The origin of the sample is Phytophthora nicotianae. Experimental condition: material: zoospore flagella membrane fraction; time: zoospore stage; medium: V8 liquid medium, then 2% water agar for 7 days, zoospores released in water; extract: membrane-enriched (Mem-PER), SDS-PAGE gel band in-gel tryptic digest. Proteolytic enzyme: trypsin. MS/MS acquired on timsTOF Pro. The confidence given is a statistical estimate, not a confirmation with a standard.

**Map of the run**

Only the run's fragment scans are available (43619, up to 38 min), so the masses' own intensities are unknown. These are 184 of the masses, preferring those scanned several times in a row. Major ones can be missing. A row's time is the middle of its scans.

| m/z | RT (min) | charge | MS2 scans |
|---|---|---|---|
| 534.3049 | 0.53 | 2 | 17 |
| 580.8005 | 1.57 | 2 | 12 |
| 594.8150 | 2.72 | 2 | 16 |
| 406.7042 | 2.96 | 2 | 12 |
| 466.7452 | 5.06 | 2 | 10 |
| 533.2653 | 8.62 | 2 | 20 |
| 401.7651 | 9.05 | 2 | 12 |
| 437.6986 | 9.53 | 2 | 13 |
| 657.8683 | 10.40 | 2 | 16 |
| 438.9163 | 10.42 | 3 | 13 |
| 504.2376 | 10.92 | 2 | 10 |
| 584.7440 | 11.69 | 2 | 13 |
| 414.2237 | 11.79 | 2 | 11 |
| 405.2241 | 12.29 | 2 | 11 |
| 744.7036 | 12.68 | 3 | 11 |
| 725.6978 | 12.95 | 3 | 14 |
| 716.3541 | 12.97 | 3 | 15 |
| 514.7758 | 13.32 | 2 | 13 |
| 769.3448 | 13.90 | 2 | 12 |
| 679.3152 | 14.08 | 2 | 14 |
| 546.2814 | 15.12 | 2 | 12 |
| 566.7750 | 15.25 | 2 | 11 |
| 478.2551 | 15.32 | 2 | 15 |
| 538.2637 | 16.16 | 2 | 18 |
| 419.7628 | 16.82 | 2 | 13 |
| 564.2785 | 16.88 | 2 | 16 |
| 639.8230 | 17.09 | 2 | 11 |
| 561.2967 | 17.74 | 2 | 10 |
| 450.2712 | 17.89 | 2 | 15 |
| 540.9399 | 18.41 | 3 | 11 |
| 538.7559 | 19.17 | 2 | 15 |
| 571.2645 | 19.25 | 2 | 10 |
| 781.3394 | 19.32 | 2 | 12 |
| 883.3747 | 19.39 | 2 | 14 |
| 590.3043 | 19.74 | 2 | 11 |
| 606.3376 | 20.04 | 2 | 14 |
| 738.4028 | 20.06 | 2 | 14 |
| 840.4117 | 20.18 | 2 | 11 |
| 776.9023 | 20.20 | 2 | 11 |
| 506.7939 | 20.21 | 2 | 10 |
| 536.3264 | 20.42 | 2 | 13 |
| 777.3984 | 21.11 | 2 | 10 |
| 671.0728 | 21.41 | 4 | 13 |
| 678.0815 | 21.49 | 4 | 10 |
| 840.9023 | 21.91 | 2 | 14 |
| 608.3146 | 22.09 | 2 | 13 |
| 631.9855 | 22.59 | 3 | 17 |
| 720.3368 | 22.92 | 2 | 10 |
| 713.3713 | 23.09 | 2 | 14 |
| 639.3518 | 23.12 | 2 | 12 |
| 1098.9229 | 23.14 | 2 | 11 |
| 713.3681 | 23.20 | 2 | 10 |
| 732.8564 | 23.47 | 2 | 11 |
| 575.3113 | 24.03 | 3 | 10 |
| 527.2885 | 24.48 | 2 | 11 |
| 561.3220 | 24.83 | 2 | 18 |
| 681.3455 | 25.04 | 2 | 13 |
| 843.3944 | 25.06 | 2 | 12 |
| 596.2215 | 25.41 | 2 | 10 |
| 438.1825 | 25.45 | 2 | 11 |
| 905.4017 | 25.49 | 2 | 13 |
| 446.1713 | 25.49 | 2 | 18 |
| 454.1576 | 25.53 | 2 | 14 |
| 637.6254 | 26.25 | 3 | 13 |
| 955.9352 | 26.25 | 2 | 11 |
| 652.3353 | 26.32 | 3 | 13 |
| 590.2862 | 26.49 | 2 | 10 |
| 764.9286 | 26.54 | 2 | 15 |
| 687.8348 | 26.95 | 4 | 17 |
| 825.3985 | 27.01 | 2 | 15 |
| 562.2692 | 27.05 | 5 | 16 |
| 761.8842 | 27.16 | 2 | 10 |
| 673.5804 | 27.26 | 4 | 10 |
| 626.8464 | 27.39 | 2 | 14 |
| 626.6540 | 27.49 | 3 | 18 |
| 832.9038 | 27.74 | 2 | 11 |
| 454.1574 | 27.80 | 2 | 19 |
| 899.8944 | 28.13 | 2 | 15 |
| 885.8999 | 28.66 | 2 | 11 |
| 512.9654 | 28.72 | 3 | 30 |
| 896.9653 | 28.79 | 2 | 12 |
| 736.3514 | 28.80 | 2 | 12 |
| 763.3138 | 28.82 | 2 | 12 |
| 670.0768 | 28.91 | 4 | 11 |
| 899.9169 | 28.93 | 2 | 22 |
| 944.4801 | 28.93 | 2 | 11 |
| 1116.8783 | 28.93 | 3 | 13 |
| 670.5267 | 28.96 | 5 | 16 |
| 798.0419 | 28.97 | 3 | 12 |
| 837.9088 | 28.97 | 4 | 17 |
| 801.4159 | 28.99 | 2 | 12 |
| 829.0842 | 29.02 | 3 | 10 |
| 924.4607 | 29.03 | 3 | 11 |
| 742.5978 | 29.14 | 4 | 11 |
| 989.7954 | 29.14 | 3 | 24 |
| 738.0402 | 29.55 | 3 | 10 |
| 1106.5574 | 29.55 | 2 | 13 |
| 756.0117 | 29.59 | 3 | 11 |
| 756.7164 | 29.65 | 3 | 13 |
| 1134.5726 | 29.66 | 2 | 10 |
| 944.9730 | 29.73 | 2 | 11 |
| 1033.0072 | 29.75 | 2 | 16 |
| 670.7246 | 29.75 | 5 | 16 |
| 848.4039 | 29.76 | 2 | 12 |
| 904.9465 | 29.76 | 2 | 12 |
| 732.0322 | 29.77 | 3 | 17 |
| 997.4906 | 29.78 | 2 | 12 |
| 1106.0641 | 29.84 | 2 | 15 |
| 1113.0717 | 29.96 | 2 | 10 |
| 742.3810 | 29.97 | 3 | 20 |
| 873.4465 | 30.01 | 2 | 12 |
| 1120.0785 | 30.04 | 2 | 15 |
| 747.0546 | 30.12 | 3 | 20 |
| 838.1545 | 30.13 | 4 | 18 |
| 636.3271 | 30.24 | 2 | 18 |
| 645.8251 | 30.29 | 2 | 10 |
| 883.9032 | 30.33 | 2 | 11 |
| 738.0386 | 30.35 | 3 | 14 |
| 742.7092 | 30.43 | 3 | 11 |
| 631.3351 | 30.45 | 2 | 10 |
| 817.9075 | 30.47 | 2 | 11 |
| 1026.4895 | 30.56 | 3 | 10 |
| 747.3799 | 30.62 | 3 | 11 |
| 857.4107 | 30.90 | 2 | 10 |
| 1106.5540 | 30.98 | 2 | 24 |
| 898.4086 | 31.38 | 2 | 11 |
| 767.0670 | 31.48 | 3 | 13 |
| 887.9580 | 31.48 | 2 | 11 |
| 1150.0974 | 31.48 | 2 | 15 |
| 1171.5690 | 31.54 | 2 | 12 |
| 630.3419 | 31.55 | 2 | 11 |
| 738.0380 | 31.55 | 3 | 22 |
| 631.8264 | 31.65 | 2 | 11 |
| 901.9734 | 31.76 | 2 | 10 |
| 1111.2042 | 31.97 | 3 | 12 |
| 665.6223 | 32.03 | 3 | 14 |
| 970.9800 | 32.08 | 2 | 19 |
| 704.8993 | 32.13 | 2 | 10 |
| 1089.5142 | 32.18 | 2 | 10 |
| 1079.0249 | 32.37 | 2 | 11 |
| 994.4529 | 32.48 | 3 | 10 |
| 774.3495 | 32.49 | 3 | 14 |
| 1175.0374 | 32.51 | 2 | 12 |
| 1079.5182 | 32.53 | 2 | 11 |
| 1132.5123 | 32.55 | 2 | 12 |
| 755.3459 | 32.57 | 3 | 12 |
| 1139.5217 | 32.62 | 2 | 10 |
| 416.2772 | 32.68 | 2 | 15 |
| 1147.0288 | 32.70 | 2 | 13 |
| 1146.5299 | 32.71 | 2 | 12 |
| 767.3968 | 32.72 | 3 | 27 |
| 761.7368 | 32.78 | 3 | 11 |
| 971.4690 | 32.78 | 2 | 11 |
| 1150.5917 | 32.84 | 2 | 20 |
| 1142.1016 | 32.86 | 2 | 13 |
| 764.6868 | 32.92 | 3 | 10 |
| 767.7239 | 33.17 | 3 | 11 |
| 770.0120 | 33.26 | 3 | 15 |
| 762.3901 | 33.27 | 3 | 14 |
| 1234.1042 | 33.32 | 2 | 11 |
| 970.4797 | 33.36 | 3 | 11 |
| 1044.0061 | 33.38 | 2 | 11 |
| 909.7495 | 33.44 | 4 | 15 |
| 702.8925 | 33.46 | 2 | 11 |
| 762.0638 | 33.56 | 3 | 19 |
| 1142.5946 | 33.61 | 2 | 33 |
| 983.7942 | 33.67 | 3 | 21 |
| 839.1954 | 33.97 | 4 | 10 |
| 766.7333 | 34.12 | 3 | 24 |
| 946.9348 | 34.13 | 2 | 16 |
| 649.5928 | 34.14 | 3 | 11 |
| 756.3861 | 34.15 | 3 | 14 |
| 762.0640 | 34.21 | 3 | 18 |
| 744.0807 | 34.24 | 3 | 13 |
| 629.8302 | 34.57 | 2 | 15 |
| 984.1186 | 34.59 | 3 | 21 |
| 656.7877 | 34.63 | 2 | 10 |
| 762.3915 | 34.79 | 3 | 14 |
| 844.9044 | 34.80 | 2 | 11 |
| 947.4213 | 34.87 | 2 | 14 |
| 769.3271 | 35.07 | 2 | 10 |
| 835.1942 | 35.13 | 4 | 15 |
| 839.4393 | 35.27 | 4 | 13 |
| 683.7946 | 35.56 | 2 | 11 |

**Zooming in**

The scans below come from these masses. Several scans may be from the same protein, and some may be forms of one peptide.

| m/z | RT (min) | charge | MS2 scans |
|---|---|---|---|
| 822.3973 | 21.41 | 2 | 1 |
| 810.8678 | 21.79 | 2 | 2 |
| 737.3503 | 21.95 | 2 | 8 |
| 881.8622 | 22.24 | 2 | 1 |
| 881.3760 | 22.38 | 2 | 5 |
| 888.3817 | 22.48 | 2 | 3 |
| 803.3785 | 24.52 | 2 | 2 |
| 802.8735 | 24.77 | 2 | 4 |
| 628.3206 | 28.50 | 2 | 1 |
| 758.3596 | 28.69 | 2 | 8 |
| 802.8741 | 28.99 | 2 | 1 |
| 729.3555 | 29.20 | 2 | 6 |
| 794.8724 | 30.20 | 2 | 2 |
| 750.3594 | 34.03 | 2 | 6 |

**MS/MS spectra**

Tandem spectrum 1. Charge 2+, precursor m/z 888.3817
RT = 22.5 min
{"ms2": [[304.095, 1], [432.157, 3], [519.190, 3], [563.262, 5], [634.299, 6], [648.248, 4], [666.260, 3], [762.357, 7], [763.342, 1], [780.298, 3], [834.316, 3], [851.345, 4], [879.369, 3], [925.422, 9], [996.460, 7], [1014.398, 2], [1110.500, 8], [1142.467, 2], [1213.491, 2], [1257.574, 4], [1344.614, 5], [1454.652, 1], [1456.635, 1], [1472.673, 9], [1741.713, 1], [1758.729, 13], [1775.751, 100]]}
Match: C[Propionamide]EQSFNAYQAC[Carbamidomethyl]LDR
Estimated confidence: medium, 75%
Close rivals: other (very low, 25%)
Source protein: Cytochrome b-c1 complex subunit 6 (L914_10641, W2IU60), if the peptide is right
Fragment assignments:
b_2 304.095
b_3 432.157
b_4 519.190
y_4 563.262
y_5 634.299
b_5-H2O 648.248
b_5 666.260
y_6 762.357
b_6 780.298
b_7-NH3 834.316
b_7 851.345
precursor-H2O++ 879.369
y_7 925.422
y_8 996.460
b_8 1014.398
y_9 1110.500
b_9 1142.467
b_10 1213.491
y_10 1257.574
y_11 1344.614
y_12-H2O 1454.652
y_12 1472.673
precursor 1775.751

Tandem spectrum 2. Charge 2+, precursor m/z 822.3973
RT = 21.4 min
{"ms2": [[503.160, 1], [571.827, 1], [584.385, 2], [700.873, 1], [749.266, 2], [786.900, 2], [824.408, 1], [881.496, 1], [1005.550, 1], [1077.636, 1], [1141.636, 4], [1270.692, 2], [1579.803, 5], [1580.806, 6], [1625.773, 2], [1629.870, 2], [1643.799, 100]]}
Match: [Acetyl]-SDEEPVDVM[Oxidation]PAIRK
Estimated confidence: low, 60%
Close rivals: other (low, 40%)
Source protein: Cytochrome b-c1 complex subunit 6 (L914_10641, W2IU60), if the peptide is right
Fragment assignments:
b_4 503.160
y_5 584.385
y_10-CH4SO 1077.636
y_10 1141.636
y_11 1270.692
precursor 1643.799

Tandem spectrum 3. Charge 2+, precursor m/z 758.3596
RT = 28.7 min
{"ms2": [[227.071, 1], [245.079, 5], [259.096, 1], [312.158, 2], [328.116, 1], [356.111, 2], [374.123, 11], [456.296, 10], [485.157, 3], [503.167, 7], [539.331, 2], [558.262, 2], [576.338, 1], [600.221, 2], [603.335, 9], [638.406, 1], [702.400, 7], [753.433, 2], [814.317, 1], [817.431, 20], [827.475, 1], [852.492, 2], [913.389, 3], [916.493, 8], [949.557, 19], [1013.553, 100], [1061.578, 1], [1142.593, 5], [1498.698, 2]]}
Match: [Acetyl]-SDEEPVDVM[Oxidation]PAIR
Estimated confidence: high, 99%
Source protein: Cytochrome b-c1 complex subunit 6 (L914_10641, W2IU60)
Fragment assignments:
b_2-H2O 227.071
b_2 245.079
internal-EE 259.096
internal-PVD 312.158
b_3-H2O 356.111
b_3 374.123
y_4 456.296
b_4-H2O 485.157
b_4 503.167
y_5-CH4SO 539.331
internal-PVDVM[Oxidation] 558.262
b_5 600.221
y_5 603.335
y_6-CH4SO 638.406
y_6 702.400
y_7-CH4SO 753.433
b_7 814.317
y_7 817.431
b_8 913.389
y_8 916.493
y_9-CH4SO 949.557
y_9 1013.553
y_10 1142.593

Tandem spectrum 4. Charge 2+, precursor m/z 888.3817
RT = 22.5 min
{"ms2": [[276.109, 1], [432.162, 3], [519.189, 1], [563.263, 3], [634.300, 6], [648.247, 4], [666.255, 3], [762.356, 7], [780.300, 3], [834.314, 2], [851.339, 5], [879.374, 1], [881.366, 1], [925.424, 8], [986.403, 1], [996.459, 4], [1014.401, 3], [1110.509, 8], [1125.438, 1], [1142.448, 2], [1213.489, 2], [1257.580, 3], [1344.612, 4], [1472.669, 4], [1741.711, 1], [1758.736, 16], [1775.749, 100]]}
Match: C[Carbamidomethyl]E[Methyl]QSFNAYQAC[Carbamidomethyl]LDR
Estimated confidence: fairly high, 90%
Source protein: Cytochrome b-c1 complex subunit 6 (L914_10641, W2IU60)
Fragment assignments:
b_3 432.162
b_4 519.189
y_4 563.263
y_5 634.300
b_5-H2O 648.247
b_5 666.255
y_6 762.356
b_6 780.300
b_7-NH3 834.314
b_7 851.339
precursor-H2O++ 879.374
y_7 925.424
a_8 986.403
y_8 996.459
b_8 1014.401
y_9 1110.509
b_9-NH3 1125.438
b_9 1142.448
b_10 1213.489
y_10 1257.580
y_11 1344.612
y_12 1472.669
precursor 1775.749

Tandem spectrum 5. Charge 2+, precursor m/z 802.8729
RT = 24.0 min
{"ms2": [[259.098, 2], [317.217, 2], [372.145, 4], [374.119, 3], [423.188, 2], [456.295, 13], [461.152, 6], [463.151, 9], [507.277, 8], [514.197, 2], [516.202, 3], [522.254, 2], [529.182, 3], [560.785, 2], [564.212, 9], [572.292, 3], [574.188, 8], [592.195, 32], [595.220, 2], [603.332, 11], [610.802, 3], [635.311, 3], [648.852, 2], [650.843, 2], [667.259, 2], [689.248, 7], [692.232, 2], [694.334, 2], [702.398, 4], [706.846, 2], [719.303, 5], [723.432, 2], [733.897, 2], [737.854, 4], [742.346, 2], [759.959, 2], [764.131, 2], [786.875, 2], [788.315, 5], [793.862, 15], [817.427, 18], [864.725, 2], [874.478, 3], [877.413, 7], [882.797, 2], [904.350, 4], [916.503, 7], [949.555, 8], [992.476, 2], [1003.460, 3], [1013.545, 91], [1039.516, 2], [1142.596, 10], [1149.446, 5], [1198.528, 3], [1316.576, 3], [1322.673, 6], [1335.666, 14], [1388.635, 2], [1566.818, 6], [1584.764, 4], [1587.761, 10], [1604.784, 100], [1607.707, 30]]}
Against scan 3, the neutral mass is about 89.03 Da heavier. Recurring here: that scan's y_4, y_5, y_6, y_7, y_8, y_9 and y_10. Shifted by that mass: that scan's b_3 to 463.151 (b_4 here), b_4 to 592.195 (b_5 here), b_5 to 689.248 (b_6 here).
Match: MSDEEPVDVM[Oxidation]PAIR
Estimated confidence: high, 99%
Source protein: Cytochrome b-c1 complex subunit 6 (L914_10641, W2IU60)
Fragment assignments:
internal-DEE 374.119
y_4 456.295
internal-SDEE 461.152
b_4 463.151
y_9++ 507.277
b_5-H2O 574.188
b_5 592.195
y_5 603.332
b_6 689.248
y_6 702.398
b_7 788.315
precursor-H2O++ 793.862
y_7 817.427
y_8 916.503
y_9-CH4SO 949.555
y_9 1013.545
y_10 1142.596
b_10 1149.446
y_12-CH4SO 1322.673

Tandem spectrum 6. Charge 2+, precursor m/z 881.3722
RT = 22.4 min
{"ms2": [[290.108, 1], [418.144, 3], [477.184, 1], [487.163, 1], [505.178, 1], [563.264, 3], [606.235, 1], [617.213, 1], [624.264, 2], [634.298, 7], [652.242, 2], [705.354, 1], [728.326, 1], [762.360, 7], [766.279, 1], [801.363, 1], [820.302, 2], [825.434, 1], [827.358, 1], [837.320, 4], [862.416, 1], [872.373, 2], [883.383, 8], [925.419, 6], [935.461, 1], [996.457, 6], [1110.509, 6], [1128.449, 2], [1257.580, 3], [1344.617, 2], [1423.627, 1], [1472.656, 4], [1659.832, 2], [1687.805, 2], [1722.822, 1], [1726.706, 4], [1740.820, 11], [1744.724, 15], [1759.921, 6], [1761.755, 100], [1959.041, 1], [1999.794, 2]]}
Relative to scan 4, the neutral mass is about 14.02 Da lighter. Recurring here: that scan's y_5, y_6, y_7, y_8, y_9, y_10, y_11 and y_12. Moved by the same mass: scan 4's b_3 to 418.144, b_4 to 505.178, b_5 to 652.242, b_6 to 766.279, b_7 to 837.320.
Match: C[Carbamidomethyl]EQSFNAYQAC[Carbamidomethyl]LDR
Estimated confidence: high, 99%
Source protein: Cytochrome b-c1 complex subunit 6 (L914_10641, W2IU60)
Fragment assignments:
b_3 418.144
b_4-H2O 487.163
b_4 505.178
y_4 563.264
y_5 634.298
b_5 652.242
y_12-NH3++ 728.326
y_6 762.360
b_6 766.279
y_13++ 801.363
b_7-NH3 820.302
b_7 837.320
precursor-H2O++ 872.373
y_7 925.419
y_8 996.457
y_9 1110.509
b_9 1128.449
y_10 1257.580
y_11 1344.617
y_12 1472.656

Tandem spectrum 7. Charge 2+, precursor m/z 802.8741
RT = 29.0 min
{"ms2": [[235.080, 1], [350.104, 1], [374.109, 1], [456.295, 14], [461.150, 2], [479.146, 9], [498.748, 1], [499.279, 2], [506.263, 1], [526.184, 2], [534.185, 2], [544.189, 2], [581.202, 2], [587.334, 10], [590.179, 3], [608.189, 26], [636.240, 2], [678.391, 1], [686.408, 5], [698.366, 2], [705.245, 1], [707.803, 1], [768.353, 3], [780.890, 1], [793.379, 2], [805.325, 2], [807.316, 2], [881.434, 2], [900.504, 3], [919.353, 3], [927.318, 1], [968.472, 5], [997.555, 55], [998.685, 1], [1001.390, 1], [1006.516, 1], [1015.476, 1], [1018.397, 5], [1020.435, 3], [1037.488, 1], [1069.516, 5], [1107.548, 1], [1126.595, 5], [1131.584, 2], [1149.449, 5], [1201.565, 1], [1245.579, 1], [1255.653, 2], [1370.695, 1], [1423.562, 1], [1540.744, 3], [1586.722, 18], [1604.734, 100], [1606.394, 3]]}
Match: M[Oxidation]SDEEPVDVMPAIR
Estimated confidence: high, 99%
Source protein: Cytochrome b-c1 complex subunit 6 (L914_10641, W2IU60)
Fragment assignments:
b_3 350.104
y_4 456.295
internal-SDEE 461.150
b_4 479.146
y_9++ 499.279
b_5-CH4SO 544.189
y_5 587.334
b_5-H2O 590.179
b_5 608.189
y_6 686.408
b_6 705.245
y_8 900.504
b_8 919.353
y_9 997.555
b_9 1018.397
y_10 1126.595
b_10 1149.449
y_11 1255.653
precursor 1604.734
Probable co-eluting peptide: SGEEMTSLDDYISR, charge 2, m/z 801.86; its peaks: b_5 534.185, y_6 768.353, y_8 968.472, y_9 1069.516

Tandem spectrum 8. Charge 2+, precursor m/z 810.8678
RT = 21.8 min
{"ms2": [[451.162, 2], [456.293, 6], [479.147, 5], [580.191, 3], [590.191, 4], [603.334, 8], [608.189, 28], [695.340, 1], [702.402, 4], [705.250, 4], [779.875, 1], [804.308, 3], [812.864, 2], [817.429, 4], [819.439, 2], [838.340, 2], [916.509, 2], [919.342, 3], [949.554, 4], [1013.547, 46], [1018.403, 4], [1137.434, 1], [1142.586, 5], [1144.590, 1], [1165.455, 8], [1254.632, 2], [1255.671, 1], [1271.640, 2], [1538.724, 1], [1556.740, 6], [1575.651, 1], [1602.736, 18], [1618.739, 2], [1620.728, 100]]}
Compared with scan 7, this peptide measures about 15.99 Da heavier. Shared peaks include that scan's b_4, b_5, b_6, b_8, b_9 and y_4. Moved by the same mass: that scan's b_10 to 1165.455, y_5 to 603.334, y_6 to 702.402, y_8 to 916.509, y_9 to 1013.547.
Match: M[Oxidation]SDEEPVDVM[Oxidation]PAIR
Estimated confidence: high, 99%
Source protein: Cytochrome b-c1 complex subunit 6 (L914_10641, W2IU60)
Fragment assignments:
y_4 456.293
b_4 479.147
b_5-H2O 590.191
y_5 603.334
b_5 608.189
y_6 702.402
b_6 705.250
b_7 804.308
y_7 817.429
y_8 916.509
b_8 919.342
y_9-CH4SO 949.554
y_9 1013.547
b_9 1018.403
y_10 1142.586
b_10 1165.455
y_11-NH3 1254.632
y_11 1271.640
precursor 1620.728

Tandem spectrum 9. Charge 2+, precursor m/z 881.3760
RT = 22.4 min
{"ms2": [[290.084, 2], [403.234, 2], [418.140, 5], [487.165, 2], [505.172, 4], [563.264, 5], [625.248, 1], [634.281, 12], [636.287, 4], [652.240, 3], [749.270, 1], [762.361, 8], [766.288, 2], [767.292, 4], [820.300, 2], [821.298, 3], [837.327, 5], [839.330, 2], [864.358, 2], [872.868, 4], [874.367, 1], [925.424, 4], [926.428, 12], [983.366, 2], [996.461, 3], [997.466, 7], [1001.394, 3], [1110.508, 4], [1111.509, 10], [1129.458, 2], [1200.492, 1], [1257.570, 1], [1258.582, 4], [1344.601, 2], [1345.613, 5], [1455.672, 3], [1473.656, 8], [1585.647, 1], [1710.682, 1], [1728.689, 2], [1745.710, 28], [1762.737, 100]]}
The same precursor as scan 6 and at about the same time. Shared peaks include scan 6's b_7, y_4, y_6, y_7, y_8, y_9, y_10 and y_11.
Match: C[Carbamidomethyl]EQSFNAYQAC[Carbamidomethyl]LDR
Estimated confidence: high, 99%
Source protein: Cytochrome b-c1 complex subunit 6 (L914_10641, W2IU60)
Fragment assignments:
b_2 290.084
y_3 403.234
b_3 418.140
b_4-H2O 487.165
b_4 505.172
y_4 563.264
b_5 652.240
b_6-NH3 749.270
y_6 762.361
b_6 766.288
b_7-NH3 820.300
b_7 837.327
precursor-NH3++ 872.868
y_7 925.424
b_8-NH3 983.366
y_8 996.461
y_9 1110.508
y_10 1257.570
y_11 1344.601

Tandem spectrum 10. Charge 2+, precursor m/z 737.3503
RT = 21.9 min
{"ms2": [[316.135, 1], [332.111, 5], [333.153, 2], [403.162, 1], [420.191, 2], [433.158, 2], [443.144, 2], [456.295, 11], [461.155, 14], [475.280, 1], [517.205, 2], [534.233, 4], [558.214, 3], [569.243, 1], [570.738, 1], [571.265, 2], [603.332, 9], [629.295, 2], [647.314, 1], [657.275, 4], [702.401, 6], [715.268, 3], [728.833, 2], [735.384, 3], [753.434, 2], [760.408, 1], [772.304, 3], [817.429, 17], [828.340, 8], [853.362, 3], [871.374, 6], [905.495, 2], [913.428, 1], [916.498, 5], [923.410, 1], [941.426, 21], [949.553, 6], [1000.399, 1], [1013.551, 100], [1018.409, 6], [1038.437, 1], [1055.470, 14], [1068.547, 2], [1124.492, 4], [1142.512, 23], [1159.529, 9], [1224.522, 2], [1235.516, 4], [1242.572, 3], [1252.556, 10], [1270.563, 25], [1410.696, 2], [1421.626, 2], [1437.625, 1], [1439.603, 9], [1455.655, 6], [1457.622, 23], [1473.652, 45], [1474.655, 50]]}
Compared with scan 3, this peptide measures about 42.02 Da lighter. Recurring here: that scan's y_4, y_5, y_6, y_7, y_8 and y_9. Shifted by that mass: that scan's b_3 to 332.111, b_4 to 461.155, b_7 to 772.304, b_8 to 871.374.
Match: SDEEPVDVM[Oxidation]PAIR
Estimated confidence: high, 99%
Source protein: Cytochrome b-c1 complex subunit 6 (L914_10641, W2IU60)
Fragment assignments:
internal-M[Oxidation]PA 316.135
b_3 332.111
a_4 433.158
b_4-H2O 443.144
y_4 456.295
b_4 461.155
y_5 603.332
b_6 657.275
y_6 702.401
precursor-NH3++ 728.833
y_7-CH4SO 753.434
b_7 772.304
y_7 817.429
b_8-H2O 853.362
b_8 871.374
y_8 916.498
y_9-CH4SO 949.553
b_9-H2O 1000.399
y_9 1013.551
b_9 1018.409

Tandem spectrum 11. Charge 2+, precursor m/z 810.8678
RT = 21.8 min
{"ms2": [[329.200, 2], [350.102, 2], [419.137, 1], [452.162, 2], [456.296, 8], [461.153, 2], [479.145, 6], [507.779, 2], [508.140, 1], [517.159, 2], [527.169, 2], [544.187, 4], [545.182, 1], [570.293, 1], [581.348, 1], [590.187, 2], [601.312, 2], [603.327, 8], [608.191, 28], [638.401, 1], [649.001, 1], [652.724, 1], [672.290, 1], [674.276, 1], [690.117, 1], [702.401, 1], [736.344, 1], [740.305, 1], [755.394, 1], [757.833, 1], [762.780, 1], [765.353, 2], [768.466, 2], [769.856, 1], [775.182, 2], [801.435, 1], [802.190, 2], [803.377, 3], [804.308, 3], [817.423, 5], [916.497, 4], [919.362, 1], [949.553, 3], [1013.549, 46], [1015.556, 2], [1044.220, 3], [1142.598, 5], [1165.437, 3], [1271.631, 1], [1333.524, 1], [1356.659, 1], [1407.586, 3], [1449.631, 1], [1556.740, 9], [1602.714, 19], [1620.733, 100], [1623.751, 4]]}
Same precursor as scan 8 and at about the same time. The peaks in common include scan 8's y_4, y_5, y_6, y_7, y_8, y_9, y_10 and y_11.
Match: M[Oxidation]SDEEPVDVM[Oxidation]PAIR
Estimated confidence: high, 99%
Source protein: Cytochrome b-c1 complex subunit 6 (L914_10641, W2IU60)
Fragment assignments:
b_3 350.102
y_4 456.296
internal-SDEE 461.153
b_4 479.145
b_5-CH4SO 544.187
b_5-H2O 590.187
y_5 603.327
b_5 608.191
y_6-CH4SO 638.401
y_6 702.401
b_7 804.308
y_7 817.423
y_8 916.497
y_9-CH4SO 949.553
y_9 1013.549
y_10 1142.598
b_10 1165.437
y_11 1271.631
b_12 1333.524
precursor 1620.733

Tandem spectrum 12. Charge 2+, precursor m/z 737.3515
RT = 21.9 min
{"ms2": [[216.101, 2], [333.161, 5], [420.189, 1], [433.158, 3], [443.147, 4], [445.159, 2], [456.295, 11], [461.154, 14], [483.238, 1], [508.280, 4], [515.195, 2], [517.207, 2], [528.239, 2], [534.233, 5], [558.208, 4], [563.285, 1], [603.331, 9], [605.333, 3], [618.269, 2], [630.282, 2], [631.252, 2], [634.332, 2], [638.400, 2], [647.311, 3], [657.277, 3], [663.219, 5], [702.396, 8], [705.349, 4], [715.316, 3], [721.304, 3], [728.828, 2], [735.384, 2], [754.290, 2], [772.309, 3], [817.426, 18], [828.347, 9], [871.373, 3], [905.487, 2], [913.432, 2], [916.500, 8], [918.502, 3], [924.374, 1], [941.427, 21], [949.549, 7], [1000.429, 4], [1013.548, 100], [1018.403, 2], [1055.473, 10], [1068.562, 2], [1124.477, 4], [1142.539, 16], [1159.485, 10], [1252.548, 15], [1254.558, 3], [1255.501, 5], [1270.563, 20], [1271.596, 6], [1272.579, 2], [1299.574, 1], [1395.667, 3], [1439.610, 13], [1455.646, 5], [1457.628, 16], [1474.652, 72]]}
Same precursor as scan 10 and at about the same time. Shared peaks include scan 10's b_8, b_9, y_4, y_5, y_6, y_7, y_8 and y_9.
Match: SDEEPVDVM[Oxidation]PAIR
Estimated confidence: high, 99%
Source protein: Cytochrome b-c1 complex subunit 6 (L914_10641, W2IU60)
Fragment assignments:
a_4 433.158
b_4-H2O 443.147
y_4 456.295
b_4 461.154
b_5 558.208
y_10-NH3++ 563.285
y_5 603.331
y_6-CH4SO 638.400
b_6 657.277
y_6 702.396
precursor-CH4SO++ 705.349
b_7-H2O 754.290
b_7 772.309
y_7 817.426
b_8 871.373
y_8 916.500
y_9-CH4SO 949.549
y_9 1013.548
b_9 1018.403
a_12 1271.596
b_12 1299.574

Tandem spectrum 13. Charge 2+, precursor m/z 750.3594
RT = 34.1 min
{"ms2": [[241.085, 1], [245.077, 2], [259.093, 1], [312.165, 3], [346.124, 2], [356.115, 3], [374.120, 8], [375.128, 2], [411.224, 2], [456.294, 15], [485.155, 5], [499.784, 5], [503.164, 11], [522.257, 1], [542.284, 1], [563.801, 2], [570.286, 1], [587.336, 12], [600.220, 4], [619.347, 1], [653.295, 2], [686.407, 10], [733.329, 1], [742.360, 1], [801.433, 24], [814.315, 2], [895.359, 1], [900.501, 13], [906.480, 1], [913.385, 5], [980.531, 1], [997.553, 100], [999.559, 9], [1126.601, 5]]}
Relative to scan 3, the neutral mass is about 16.00 Da lighter. The peaks in common include scan 3's b_2, b_3, b_4, b_5, b_7, b_8 and y_4. Shifted by that mass: scan 3's y_5 to 587.336, y_6 to 686.407, y_7 to 801.433, y_8 to 900.501, y_9 to 997.553.
Match: [Acetyl]-SDEEPVDVMPAIR
Estimated confidence: high, 99%
Source protein: Cytochrome b-c1 complex subunit 6 (L914_10641, W2IU60)
Fragment assignments:
internal-EE-H2O 241.085
b_2 245.077
internal-EE 259.093
a_3 346.124
b_3-H2O 356.115
b_3 374.120
internal-PVDV 411.224
y_4 456.294
b_4-H2O 485.155
b_4 503.164
y_10++ 563.801
y_5 587.336
b_5 600.220
y_6 686.407
y_7 801.433
b_7 814.315
b_8-H2O 895.359
y_8 900.501
b_8 913.385
y_9-NH3 980.531
y_9 997.553
y_10 1126.601

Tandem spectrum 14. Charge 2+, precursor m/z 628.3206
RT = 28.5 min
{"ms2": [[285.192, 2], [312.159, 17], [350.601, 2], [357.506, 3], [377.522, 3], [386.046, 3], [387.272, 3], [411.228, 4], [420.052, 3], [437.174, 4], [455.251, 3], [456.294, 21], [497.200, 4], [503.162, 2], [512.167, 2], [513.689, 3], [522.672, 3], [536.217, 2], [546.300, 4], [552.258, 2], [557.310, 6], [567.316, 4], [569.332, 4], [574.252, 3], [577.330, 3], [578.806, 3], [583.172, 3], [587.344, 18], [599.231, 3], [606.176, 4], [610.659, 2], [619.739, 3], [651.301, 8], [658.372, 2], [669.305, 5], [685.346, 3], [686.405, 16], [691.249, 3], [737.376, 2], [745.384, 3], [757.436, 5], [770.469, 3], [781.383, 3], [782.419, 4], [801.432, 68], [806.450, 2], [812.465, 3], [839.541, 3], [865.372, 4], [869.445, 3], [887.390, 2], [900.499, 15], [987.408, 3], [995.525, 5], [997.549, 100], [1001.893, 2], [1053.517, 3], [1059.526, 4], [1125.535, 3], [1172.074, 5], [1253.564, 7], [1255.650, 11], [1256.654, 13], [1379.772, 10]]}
Compared with scan 13, the neutral mass is about 244.08 Da lighter. Recurring here: scan 13's y_4, y_5, y_6, y_7, y_8 and y_9. Shifted by that mass: that scan's b_8 to 669.305 (b_6 here).
Match: EEPVDVMPAIR
Estimated confidence: high, 99%
Source protein: Cytochrome b-c1 complex subunit 6 (L914_10641, W2IU60)
Fragment assignments:
internal-PVD 312.159
internal-PVDV 411.228
y_4 456.294
y_5 587.344
b_6-H2O 651.301
b_6 669.305
y_6 686.405
y_7 801.432
y_8 900.499
y_9 997.549

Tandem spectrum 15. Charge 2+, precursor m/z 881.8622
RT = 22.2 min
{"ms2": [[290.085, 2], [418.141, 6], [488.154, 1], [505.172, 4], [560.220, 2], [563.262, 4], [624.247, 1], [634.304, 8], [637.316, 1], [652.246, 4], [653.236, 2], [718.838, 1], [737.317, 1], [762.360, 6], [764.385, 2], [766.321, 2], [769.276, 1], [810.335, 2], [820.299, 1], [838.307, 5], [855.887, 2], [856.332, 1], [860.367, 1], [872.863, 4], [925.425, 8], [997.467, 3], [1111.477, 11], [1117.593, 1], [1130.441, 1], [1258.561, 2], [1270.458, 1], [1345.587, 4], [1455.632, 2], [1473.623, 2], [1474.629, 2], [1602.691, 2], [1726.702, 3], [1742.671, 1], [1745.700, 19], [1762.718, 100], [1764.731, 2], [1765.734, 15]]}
Relative to scan 9, the neutral mass is about 0.97 Da heavier. Recurring here: that scan's b_2, b_3, b_4, b_5, y_4, y_6 and y_7. Moved by the same mass: that scan's b_7 to 838.307, y_9 to 1111.477, y_10 to 1258.561, y_11 to 1345.587.
Match: C[Carbamidomethyl]EQSFN[Deamidated]AYQAC[Carbamidomethyl]LDR
Estimated confidence: fairly high, 95%
Source protein: Cytochrome b-c1 complex subunit 6 (L914_10641, W2IU60)
Fragment assignments:
b_2 290.085
b_3 418.141
b_4-NH3 488.154
b_4 505.172
y_4 563.262
a_5 624.247
y_5 634.304
b_5 652.246
y_12++ 737.317
y_6 762.360
b_7-H2O 820.299
b_7 838.307
precursor-H2O++ 872.863
y_7 925.425
y_9 1111.477
y_10 1258.561
y_11 1345.587
y_12-H2O 1455.632
y_13 1602.691
precursor 1762.718

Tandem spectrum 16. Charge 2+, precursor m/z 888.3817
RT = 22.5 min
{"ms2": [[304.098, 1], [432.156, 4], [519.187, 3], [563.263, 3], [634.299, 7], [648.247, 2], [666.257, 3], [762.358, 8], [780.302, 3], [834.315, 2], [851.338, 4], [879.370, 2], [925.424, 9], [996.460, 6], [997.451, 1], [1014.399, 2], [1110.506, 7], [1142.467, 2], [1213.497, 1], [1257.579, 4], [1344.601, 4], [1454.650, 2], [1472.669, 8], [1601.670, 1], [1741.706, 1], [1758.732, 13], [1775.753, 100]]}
Compared with scan 9, the neutral mass is about 14.01 Da heavier. The peaks in common include scan 9's y_4, y_6, y_7, y_8, y_9, y_10 and y_11. Moved by the same mass: that scan's b_2 to 304.098, b_3 to 432.156, b_4 to 519.187, b_5 to 666.257, b_6 to 780.302.
Match: C[Propionamide]EQSFNAYQAC[Carbamidomethyl]LDR
Estimated confidence: medium, 75%
Close rivals: other (very low, 25%)
Source protein: Cytochrome b-c1 complex subunit 6 (L914_10641, W2IU60), if the peptide is right
Fragment assignments:
b_2 304.098
b_3 432.156
b_4 519.187
y_4 563.263
y_5 634.299
b_5-H2O 648.247
b_5 666.257
y_6 762.358
b_6 780.302
b_7-NH3 834.315
b_7 851.338
precursor-H2O++ 879.370
y_7 925.424
y_8 996.460
b_8 1014.399
y_9 1110.506
b_9 1142.467
b_10 1213.497
y_10 1257.579
y_11 1344.601
y_12-H2O 1454.650
y_12 1472.669
precursor 1775.753

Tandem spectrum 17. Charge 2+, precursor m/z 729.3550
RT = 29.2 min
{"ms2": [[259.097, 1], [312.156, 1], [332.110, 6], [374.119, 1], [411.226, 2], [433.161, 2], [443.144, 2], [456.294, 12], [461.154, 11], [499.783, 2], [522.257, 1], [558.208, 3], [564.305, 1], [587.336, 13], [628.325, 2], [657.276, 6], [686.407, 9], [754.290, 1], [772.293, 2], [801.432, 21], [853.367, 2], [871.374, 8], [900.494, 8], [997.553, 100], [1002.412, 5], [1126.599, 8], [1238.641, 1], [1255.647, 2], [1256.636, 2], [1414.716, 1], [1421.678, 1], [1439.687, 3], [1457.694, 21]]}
Relative to scan 10, the neutral mass is about 15.99 Da lighter. Recurring here: that scan's b_3, b_4, b_6, b_8 and y_4. Moved by the same mass: scan 10's b_9 to 1002.412, y_5 to 587.336, y_6 to 686.407, y_7 to 801.432, y_8 to 900.494.
Match: SDEEPVDVMPAIR
Estimated confidence: high, 99%
Source protein: Cytochrome b-c1 complex subunit 6 (L914_10641, W2IU60)
Fragment assignments:
internal-PVD 312.156
b_3 332.110
internal-DEE 374.119
internal-PVDV 411.226
a_4 433.161
b_4-H2O 443.144
y_4 456.294
b_4 461.154
b_5 558.208
y_5 587.336
y_11++ 628.325
b_6 657.276
y_6 686.407
b_7-H2O 754.290
y_7 801.432
b_8-H2O 853.367
b_8 871.374
y_8 900.494
y_9 997.553
b_9 1002.412
y_10 1126.599
y_11 1255.647
precursor 1457.694

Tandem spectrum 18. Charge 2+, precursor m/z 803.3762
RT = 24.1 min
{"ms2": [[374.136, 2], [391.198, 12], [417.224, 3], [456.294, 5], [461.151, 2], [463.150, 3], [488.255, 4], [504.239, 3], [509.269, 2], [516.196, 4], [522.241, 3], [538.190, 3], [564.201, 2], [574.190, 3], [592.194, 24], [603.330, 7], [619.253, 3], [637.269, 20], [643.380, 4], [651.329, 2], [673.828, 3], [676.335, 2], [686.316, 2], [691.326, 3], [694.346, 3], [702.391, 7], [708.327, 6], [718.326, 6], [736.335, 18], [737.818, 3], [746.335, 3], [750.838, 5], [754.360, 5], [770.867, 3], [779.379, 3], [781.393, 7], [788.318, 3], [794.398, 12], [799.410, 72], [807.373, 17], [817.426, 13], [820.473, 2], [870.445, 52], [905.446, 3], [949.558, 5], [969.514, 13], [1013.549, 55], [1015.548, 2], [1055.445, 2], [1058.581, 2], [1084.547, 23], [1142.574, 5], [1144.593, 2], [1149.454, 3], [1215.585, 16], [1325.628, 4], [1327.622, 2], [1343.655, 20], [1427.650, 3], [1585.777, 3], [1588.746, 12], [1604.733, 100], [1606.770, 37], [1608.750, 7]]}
Match: MSDEEPVDVM[Oxidation]PAIR selected as M+1
Estimated confidence: fairly high, 85%
Close rivals: other (very low, 15%)
Source protein: Cytochrome b-c1 complex subunit 6 (L914_10641, W2IU60)
Fragment assignments:
y_4 456.294
internal-SDEE 461.151
b_4 463.150
a_5 564.201
b_5 592.194
y_5 603.330
precursor-CH4SO++ 770.867
b_7 788.318
y_7-H2O 799.410
y_7 817.426
y_9 1013.549
b_10 1149.454
precursor 1604.733

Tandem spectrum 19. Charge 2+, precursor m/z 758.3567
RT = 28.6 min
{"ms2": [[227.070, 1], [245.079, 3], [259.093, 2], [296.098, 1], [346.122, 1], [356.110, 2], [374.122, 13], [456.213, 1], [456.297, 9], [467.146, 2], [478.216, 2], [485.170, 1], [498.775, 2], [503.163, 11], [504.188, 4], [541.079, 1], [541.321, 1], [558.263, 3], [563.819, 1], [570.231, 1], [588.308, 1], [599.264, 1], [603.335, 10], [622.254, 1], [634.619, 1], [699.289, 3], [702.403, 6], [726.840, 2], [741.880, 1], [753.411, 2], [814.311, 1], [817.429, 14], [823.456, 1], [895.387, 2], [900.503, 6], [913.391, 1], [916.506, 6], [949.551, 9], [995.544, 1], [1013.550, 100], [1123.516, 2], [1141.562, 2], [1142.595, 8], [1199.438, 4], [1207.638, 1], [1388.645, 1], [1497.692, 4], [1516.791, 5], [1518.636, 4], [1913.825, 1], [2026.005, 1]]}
Same precursor as scan 3 and at about the same time. The peaks in common include that scan's b_8, y_4, y_5, y_6, y_7, y_8, y_9 and y_10.
Match: [Acetyl]-SDEEPVDVM[Oxidation]PAIR
Estimated confidence: high, 99%
Source protein: Cytochrome b-c1 complex subunit 6 (L914_10641, W2IU60)
Fragment assignments:
b_2-H2O 227.070
b_2 245.079
internal-EE 259.093
b_3-H2O 356.110
b_3 374.122
y_4 456.297
b_4 503.163
internal-PVDVM[Oxidation] 558.263
y_5 603.335
b_6 699.289
y_6 702.403
b_7 814.311
y_7 817.429
b_8 913.391
y_8 916.506
y_9-CH4SO 949.551
y_9-H2O 995.544
y_9 1013.550
y_10 1142.595
y_11-CH4SO 1207.638

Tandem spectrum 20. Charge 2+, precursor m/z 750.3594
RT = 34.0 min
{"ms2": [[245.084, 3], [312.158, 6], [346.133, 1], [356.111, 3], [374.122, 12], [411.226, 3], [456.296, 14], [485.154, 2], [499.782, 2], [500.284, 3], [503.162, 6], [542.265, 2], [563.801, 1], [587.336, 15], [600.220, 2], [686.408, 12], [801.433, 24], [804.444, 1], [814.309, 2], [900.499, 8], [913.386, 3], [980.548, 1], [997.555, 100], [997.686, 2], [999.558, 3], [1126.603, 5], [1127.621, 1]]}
Same precursor as scan 13 and at about the same time. The peaks in common include scan 13's y_4, y_5, y_6, y_7, y_8, y_9, y_10 and y_10++.
Match: [Acetyl]-SDEEPVDVMPAIR
Estimated confidence: high, 99%
Source protein: Cytochrome b-c1 complex subunit 6 (L914_10641, W2IU60)
Fragment assignments:
internal-PVD 312.158
a_3 346.133
b_3-H2O 356.111
b_3 374.122
internal-PVDV 411.226
y_4 456.296
b_4-H2O 485.154
b_4 503.162
internal-PVDVM 542.265
y_10++ 563.801
y_5 587.336
b_5 600.220
y_6 686.408
y_7 801.433
b_7 814.309
y_8 900.499
b_8 913.386
y_9-NH3 980.548
y_9 997.555
y_10 1126.603

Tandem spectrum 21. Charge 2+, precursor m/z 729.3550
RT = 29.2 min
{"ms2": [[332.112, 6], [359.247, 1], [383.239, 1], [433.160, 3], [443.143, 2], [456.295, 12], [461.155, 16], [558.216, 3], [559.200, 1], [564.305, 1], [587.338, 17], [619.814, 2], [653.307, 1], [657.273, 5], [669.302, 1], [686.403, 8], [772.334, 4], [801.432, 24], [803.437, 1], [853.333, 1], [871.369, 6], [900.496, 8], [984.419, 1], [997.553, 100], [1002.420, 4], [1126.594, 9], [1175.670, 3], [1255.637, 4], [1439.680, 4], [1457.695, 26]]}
The same precursor as scan 17 and at about the same time. Recurring here: that scan's y_4, y_5, y_6, y_7, y_8, y_9, y_10 and y_11.
Match: SDEEPVDVMPAIR
Estimated confidence: high, 99%
Source protein: Cytochrome b-c1 complex subunit 6 (L914_10641, W2IU60)
Fragment assignments:
b_3 332.112
y_3 359.247
a_4 433.160
b_4-H2O 443.143
y_4 456.295
b_4 461.155
y_5 587.338
y_11-NH3++ 619.814
b_6 657.273
y_6 686.403
y_7 801.432
b_8 871.369
y_8 900.496
y_9 997.553
b_9 1002.420
y_10 1126.594
y_11 1255.637
precursor 1457.695

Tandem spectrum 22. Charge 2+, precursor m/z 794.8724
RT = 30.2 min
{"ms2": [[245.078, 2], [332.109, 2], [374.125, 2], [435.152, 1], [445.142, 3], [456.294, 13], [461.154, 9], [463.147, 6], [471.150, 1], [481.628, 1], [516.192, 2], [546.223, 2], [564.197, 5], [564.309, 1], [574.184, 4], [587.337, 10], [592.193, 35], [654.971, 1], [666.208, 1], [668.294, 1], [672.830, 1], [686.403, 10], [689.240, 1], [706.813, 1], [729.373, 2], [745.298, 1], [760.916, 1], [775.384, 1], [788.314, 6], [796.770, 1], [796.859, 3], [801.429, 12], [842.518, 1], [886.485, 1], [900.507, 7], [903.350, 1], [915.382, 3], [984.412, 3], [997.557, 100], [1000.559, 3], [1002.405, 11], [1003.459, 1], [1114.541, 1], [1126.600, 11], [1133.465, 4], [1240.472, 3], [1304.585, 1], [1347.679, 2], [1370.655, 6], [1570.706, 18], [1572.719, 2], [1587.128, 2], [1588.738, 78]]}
Against scan 5, this peptide measures about 16.00 Da lighter. The peaks in common include that scan's b_4, b_5, b_6, b_7 and y_4. Moved by the same mass: that scan's b_10 to 1133.465, y_5 to 587.337, y_6 to 686.403, y_7 to 801.429, y_8 to 900.507.
Match: MSDEEPVDVMPAIR
Estimated confidence: high, 99%
Source protein: Cytochrome b-c1 complex subunit 6 (L914_10641, W2IU60)
Fragment assignments:
internal-DE 245.078
internal-SDE 332.109
a_4 435.152
b_4-H2O 445.142
y_4 456.294
internal-SDEE 461.154
b_4 463.147
a_5 564.197
b_5-H2O 574.184
y_5 587.337
b_5 592.193
y_6 686.403
b_6 689.240
b_7 788.314
y_7 801.429
y_8 900.507
b_8 903.350
b_9-H2O 984.412
y_9 997.557
b_9 1002.405
y_10 1126.600
b_10 1133.465
y_12 1370.655
precursor 1588.738

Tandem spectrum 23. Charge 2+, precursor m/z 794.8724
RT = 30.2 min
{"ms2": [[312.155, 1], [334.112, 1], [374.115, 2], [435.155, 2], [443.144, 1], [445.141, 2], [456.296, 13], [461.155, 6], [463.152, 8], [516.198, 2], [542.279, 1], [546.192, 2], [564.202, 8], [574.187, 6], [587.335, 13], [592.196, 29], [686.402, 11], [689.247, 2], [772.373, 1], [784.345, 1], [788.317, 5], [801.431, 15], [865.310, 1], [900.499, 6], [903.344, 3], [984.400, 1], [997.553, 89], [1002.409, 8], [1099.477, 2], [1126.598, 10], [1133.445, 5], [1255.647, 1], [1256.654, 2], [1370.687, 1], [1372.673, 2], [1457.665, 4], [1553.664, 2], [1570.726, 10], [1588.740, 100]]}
Same precursor as scan 22 and at about the same time. Shared peaks include that scan's b_10, y_4, y_5, y_6, y_7, y_8, y_9 and y_10.
Match: MSDEEPVDVMPAIR
Estimated confidence: high, 99%
Source protein: Cytochrome b-c1 complex subunit 6 (L914_10641, W2IU60)
Fragment assignments:
internal-PVD 312.155
b_3 334.112
a_4 435.155
b_4-H2O 445.141
y_4 456.296
internal-SDEE 461.155
b_4 463.152
a_5 564.202
b_5-H2O 574.187
y_5 587.335
b_5 592.196
y_6 686.402
b_6 689.247
b_7 788.317
y_7 801.431
y_8 900.499
b_8 903.344
b_9-H2O 984.400
y_9 997.553
b_9 1002.409
y_10 1126.598
b_10 1133.445
y_11 1255.647
y_11 isotope 1256.654
y_12 1370.687
precursor 1588.740

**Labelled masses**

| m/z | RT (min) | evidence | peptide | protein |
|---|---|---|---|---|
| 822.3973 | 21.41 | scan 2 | [Acetyl]-SDEEPVDVM[Oxidation]PAIRK (uncertain) | Cytochrome b-c1 complex subunit 6 (W2IU60), if the peptide is right |
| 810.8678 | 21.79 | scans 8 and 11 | M[Oxidation]SDEEPVDVM[Oxidation]PAIR | Cytochrome b-c1 complex subunit 6 (W2IU60) |
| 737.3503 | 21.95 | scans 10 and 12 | SDEEPVDVM[Oxidation]PAIR | Cytochrome b-c1 complex subunit 6 (W2IU60) |
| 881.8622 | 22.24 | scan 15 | C[Carbamidomethyl]EQSFN[Deamidated]AYQAC[Carbamidomethyl]LDR | Cytochrome b-c1 complex subunit 6 (W2IU60) |
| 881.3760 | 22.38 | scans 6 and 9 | C[Carbamidomethyl]EQSFNAYQAC[Carbamidomethyl]LDR | Cytochrome b-c1 complex subunit 6 (W2IU60) |
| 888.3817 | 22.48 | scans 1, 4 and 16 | C[Carbamidomethyl]E[Methyl]QSFNAYQAC[Carbamidomethyl]LDR | Cytochrome b-c1 complex subunit 6 (W2IU60) |
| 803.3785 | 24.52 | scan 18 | MSDEEPVDVM[Oxidation]PAIR selected as M+1 | Cytochrome b-c1 complex subunit 6 (W2IU60) |
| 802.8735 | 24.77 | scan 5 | MSDEEPVDVM[Oxidation]PAIR | Cytochrome b-c1 complex subunit 6 (W2IU60) |
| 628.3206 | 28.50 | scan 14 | EEPVDVMPAIR | Cytochrome b-c1 complex subunit 6 (W2IU60) |
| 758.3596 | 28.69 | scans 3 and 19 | [Acetyl]-SDEEPVDVM[Oxidation]PAIR | Cytochrome b-c1 complex subunit 6 (W2IU60) |
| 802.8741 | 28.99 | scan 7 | M[Oxidation]SDEEPVDVMPAIR | Cytochrome b-c1 complex subunit 6 (W2IU60) |
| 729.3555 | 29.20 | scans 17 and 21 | SDEEPVDVMPAIR | Cytochrome b-c1 complex subunit 6 (W2IU60) |
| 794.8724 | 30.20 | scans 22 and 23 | MSDEEPVDVMPAIR | Cytochrome b-c1 complex subunit 6 (W2IU60) |
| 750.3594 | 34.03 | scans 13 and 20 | [Acetyl]-SDEEPVDVMPAIR | Cytochrome b-c1 complex subunit 6 (W2IU60) |

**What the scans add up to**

- Scans 3, 4, 5, 6, 7, 8, 9, 10, 11, 12, 13, 14, 15, 17, 18, 19, 20, 21, 22 and 23: 4 peptides of Cytochrome b-c1 complex subunit 6 (L914_10641, W2IU60). These scans cover residues 1-14 and 21-34 of its 67 residues. Scans 1, 2 and 16 may belong here too.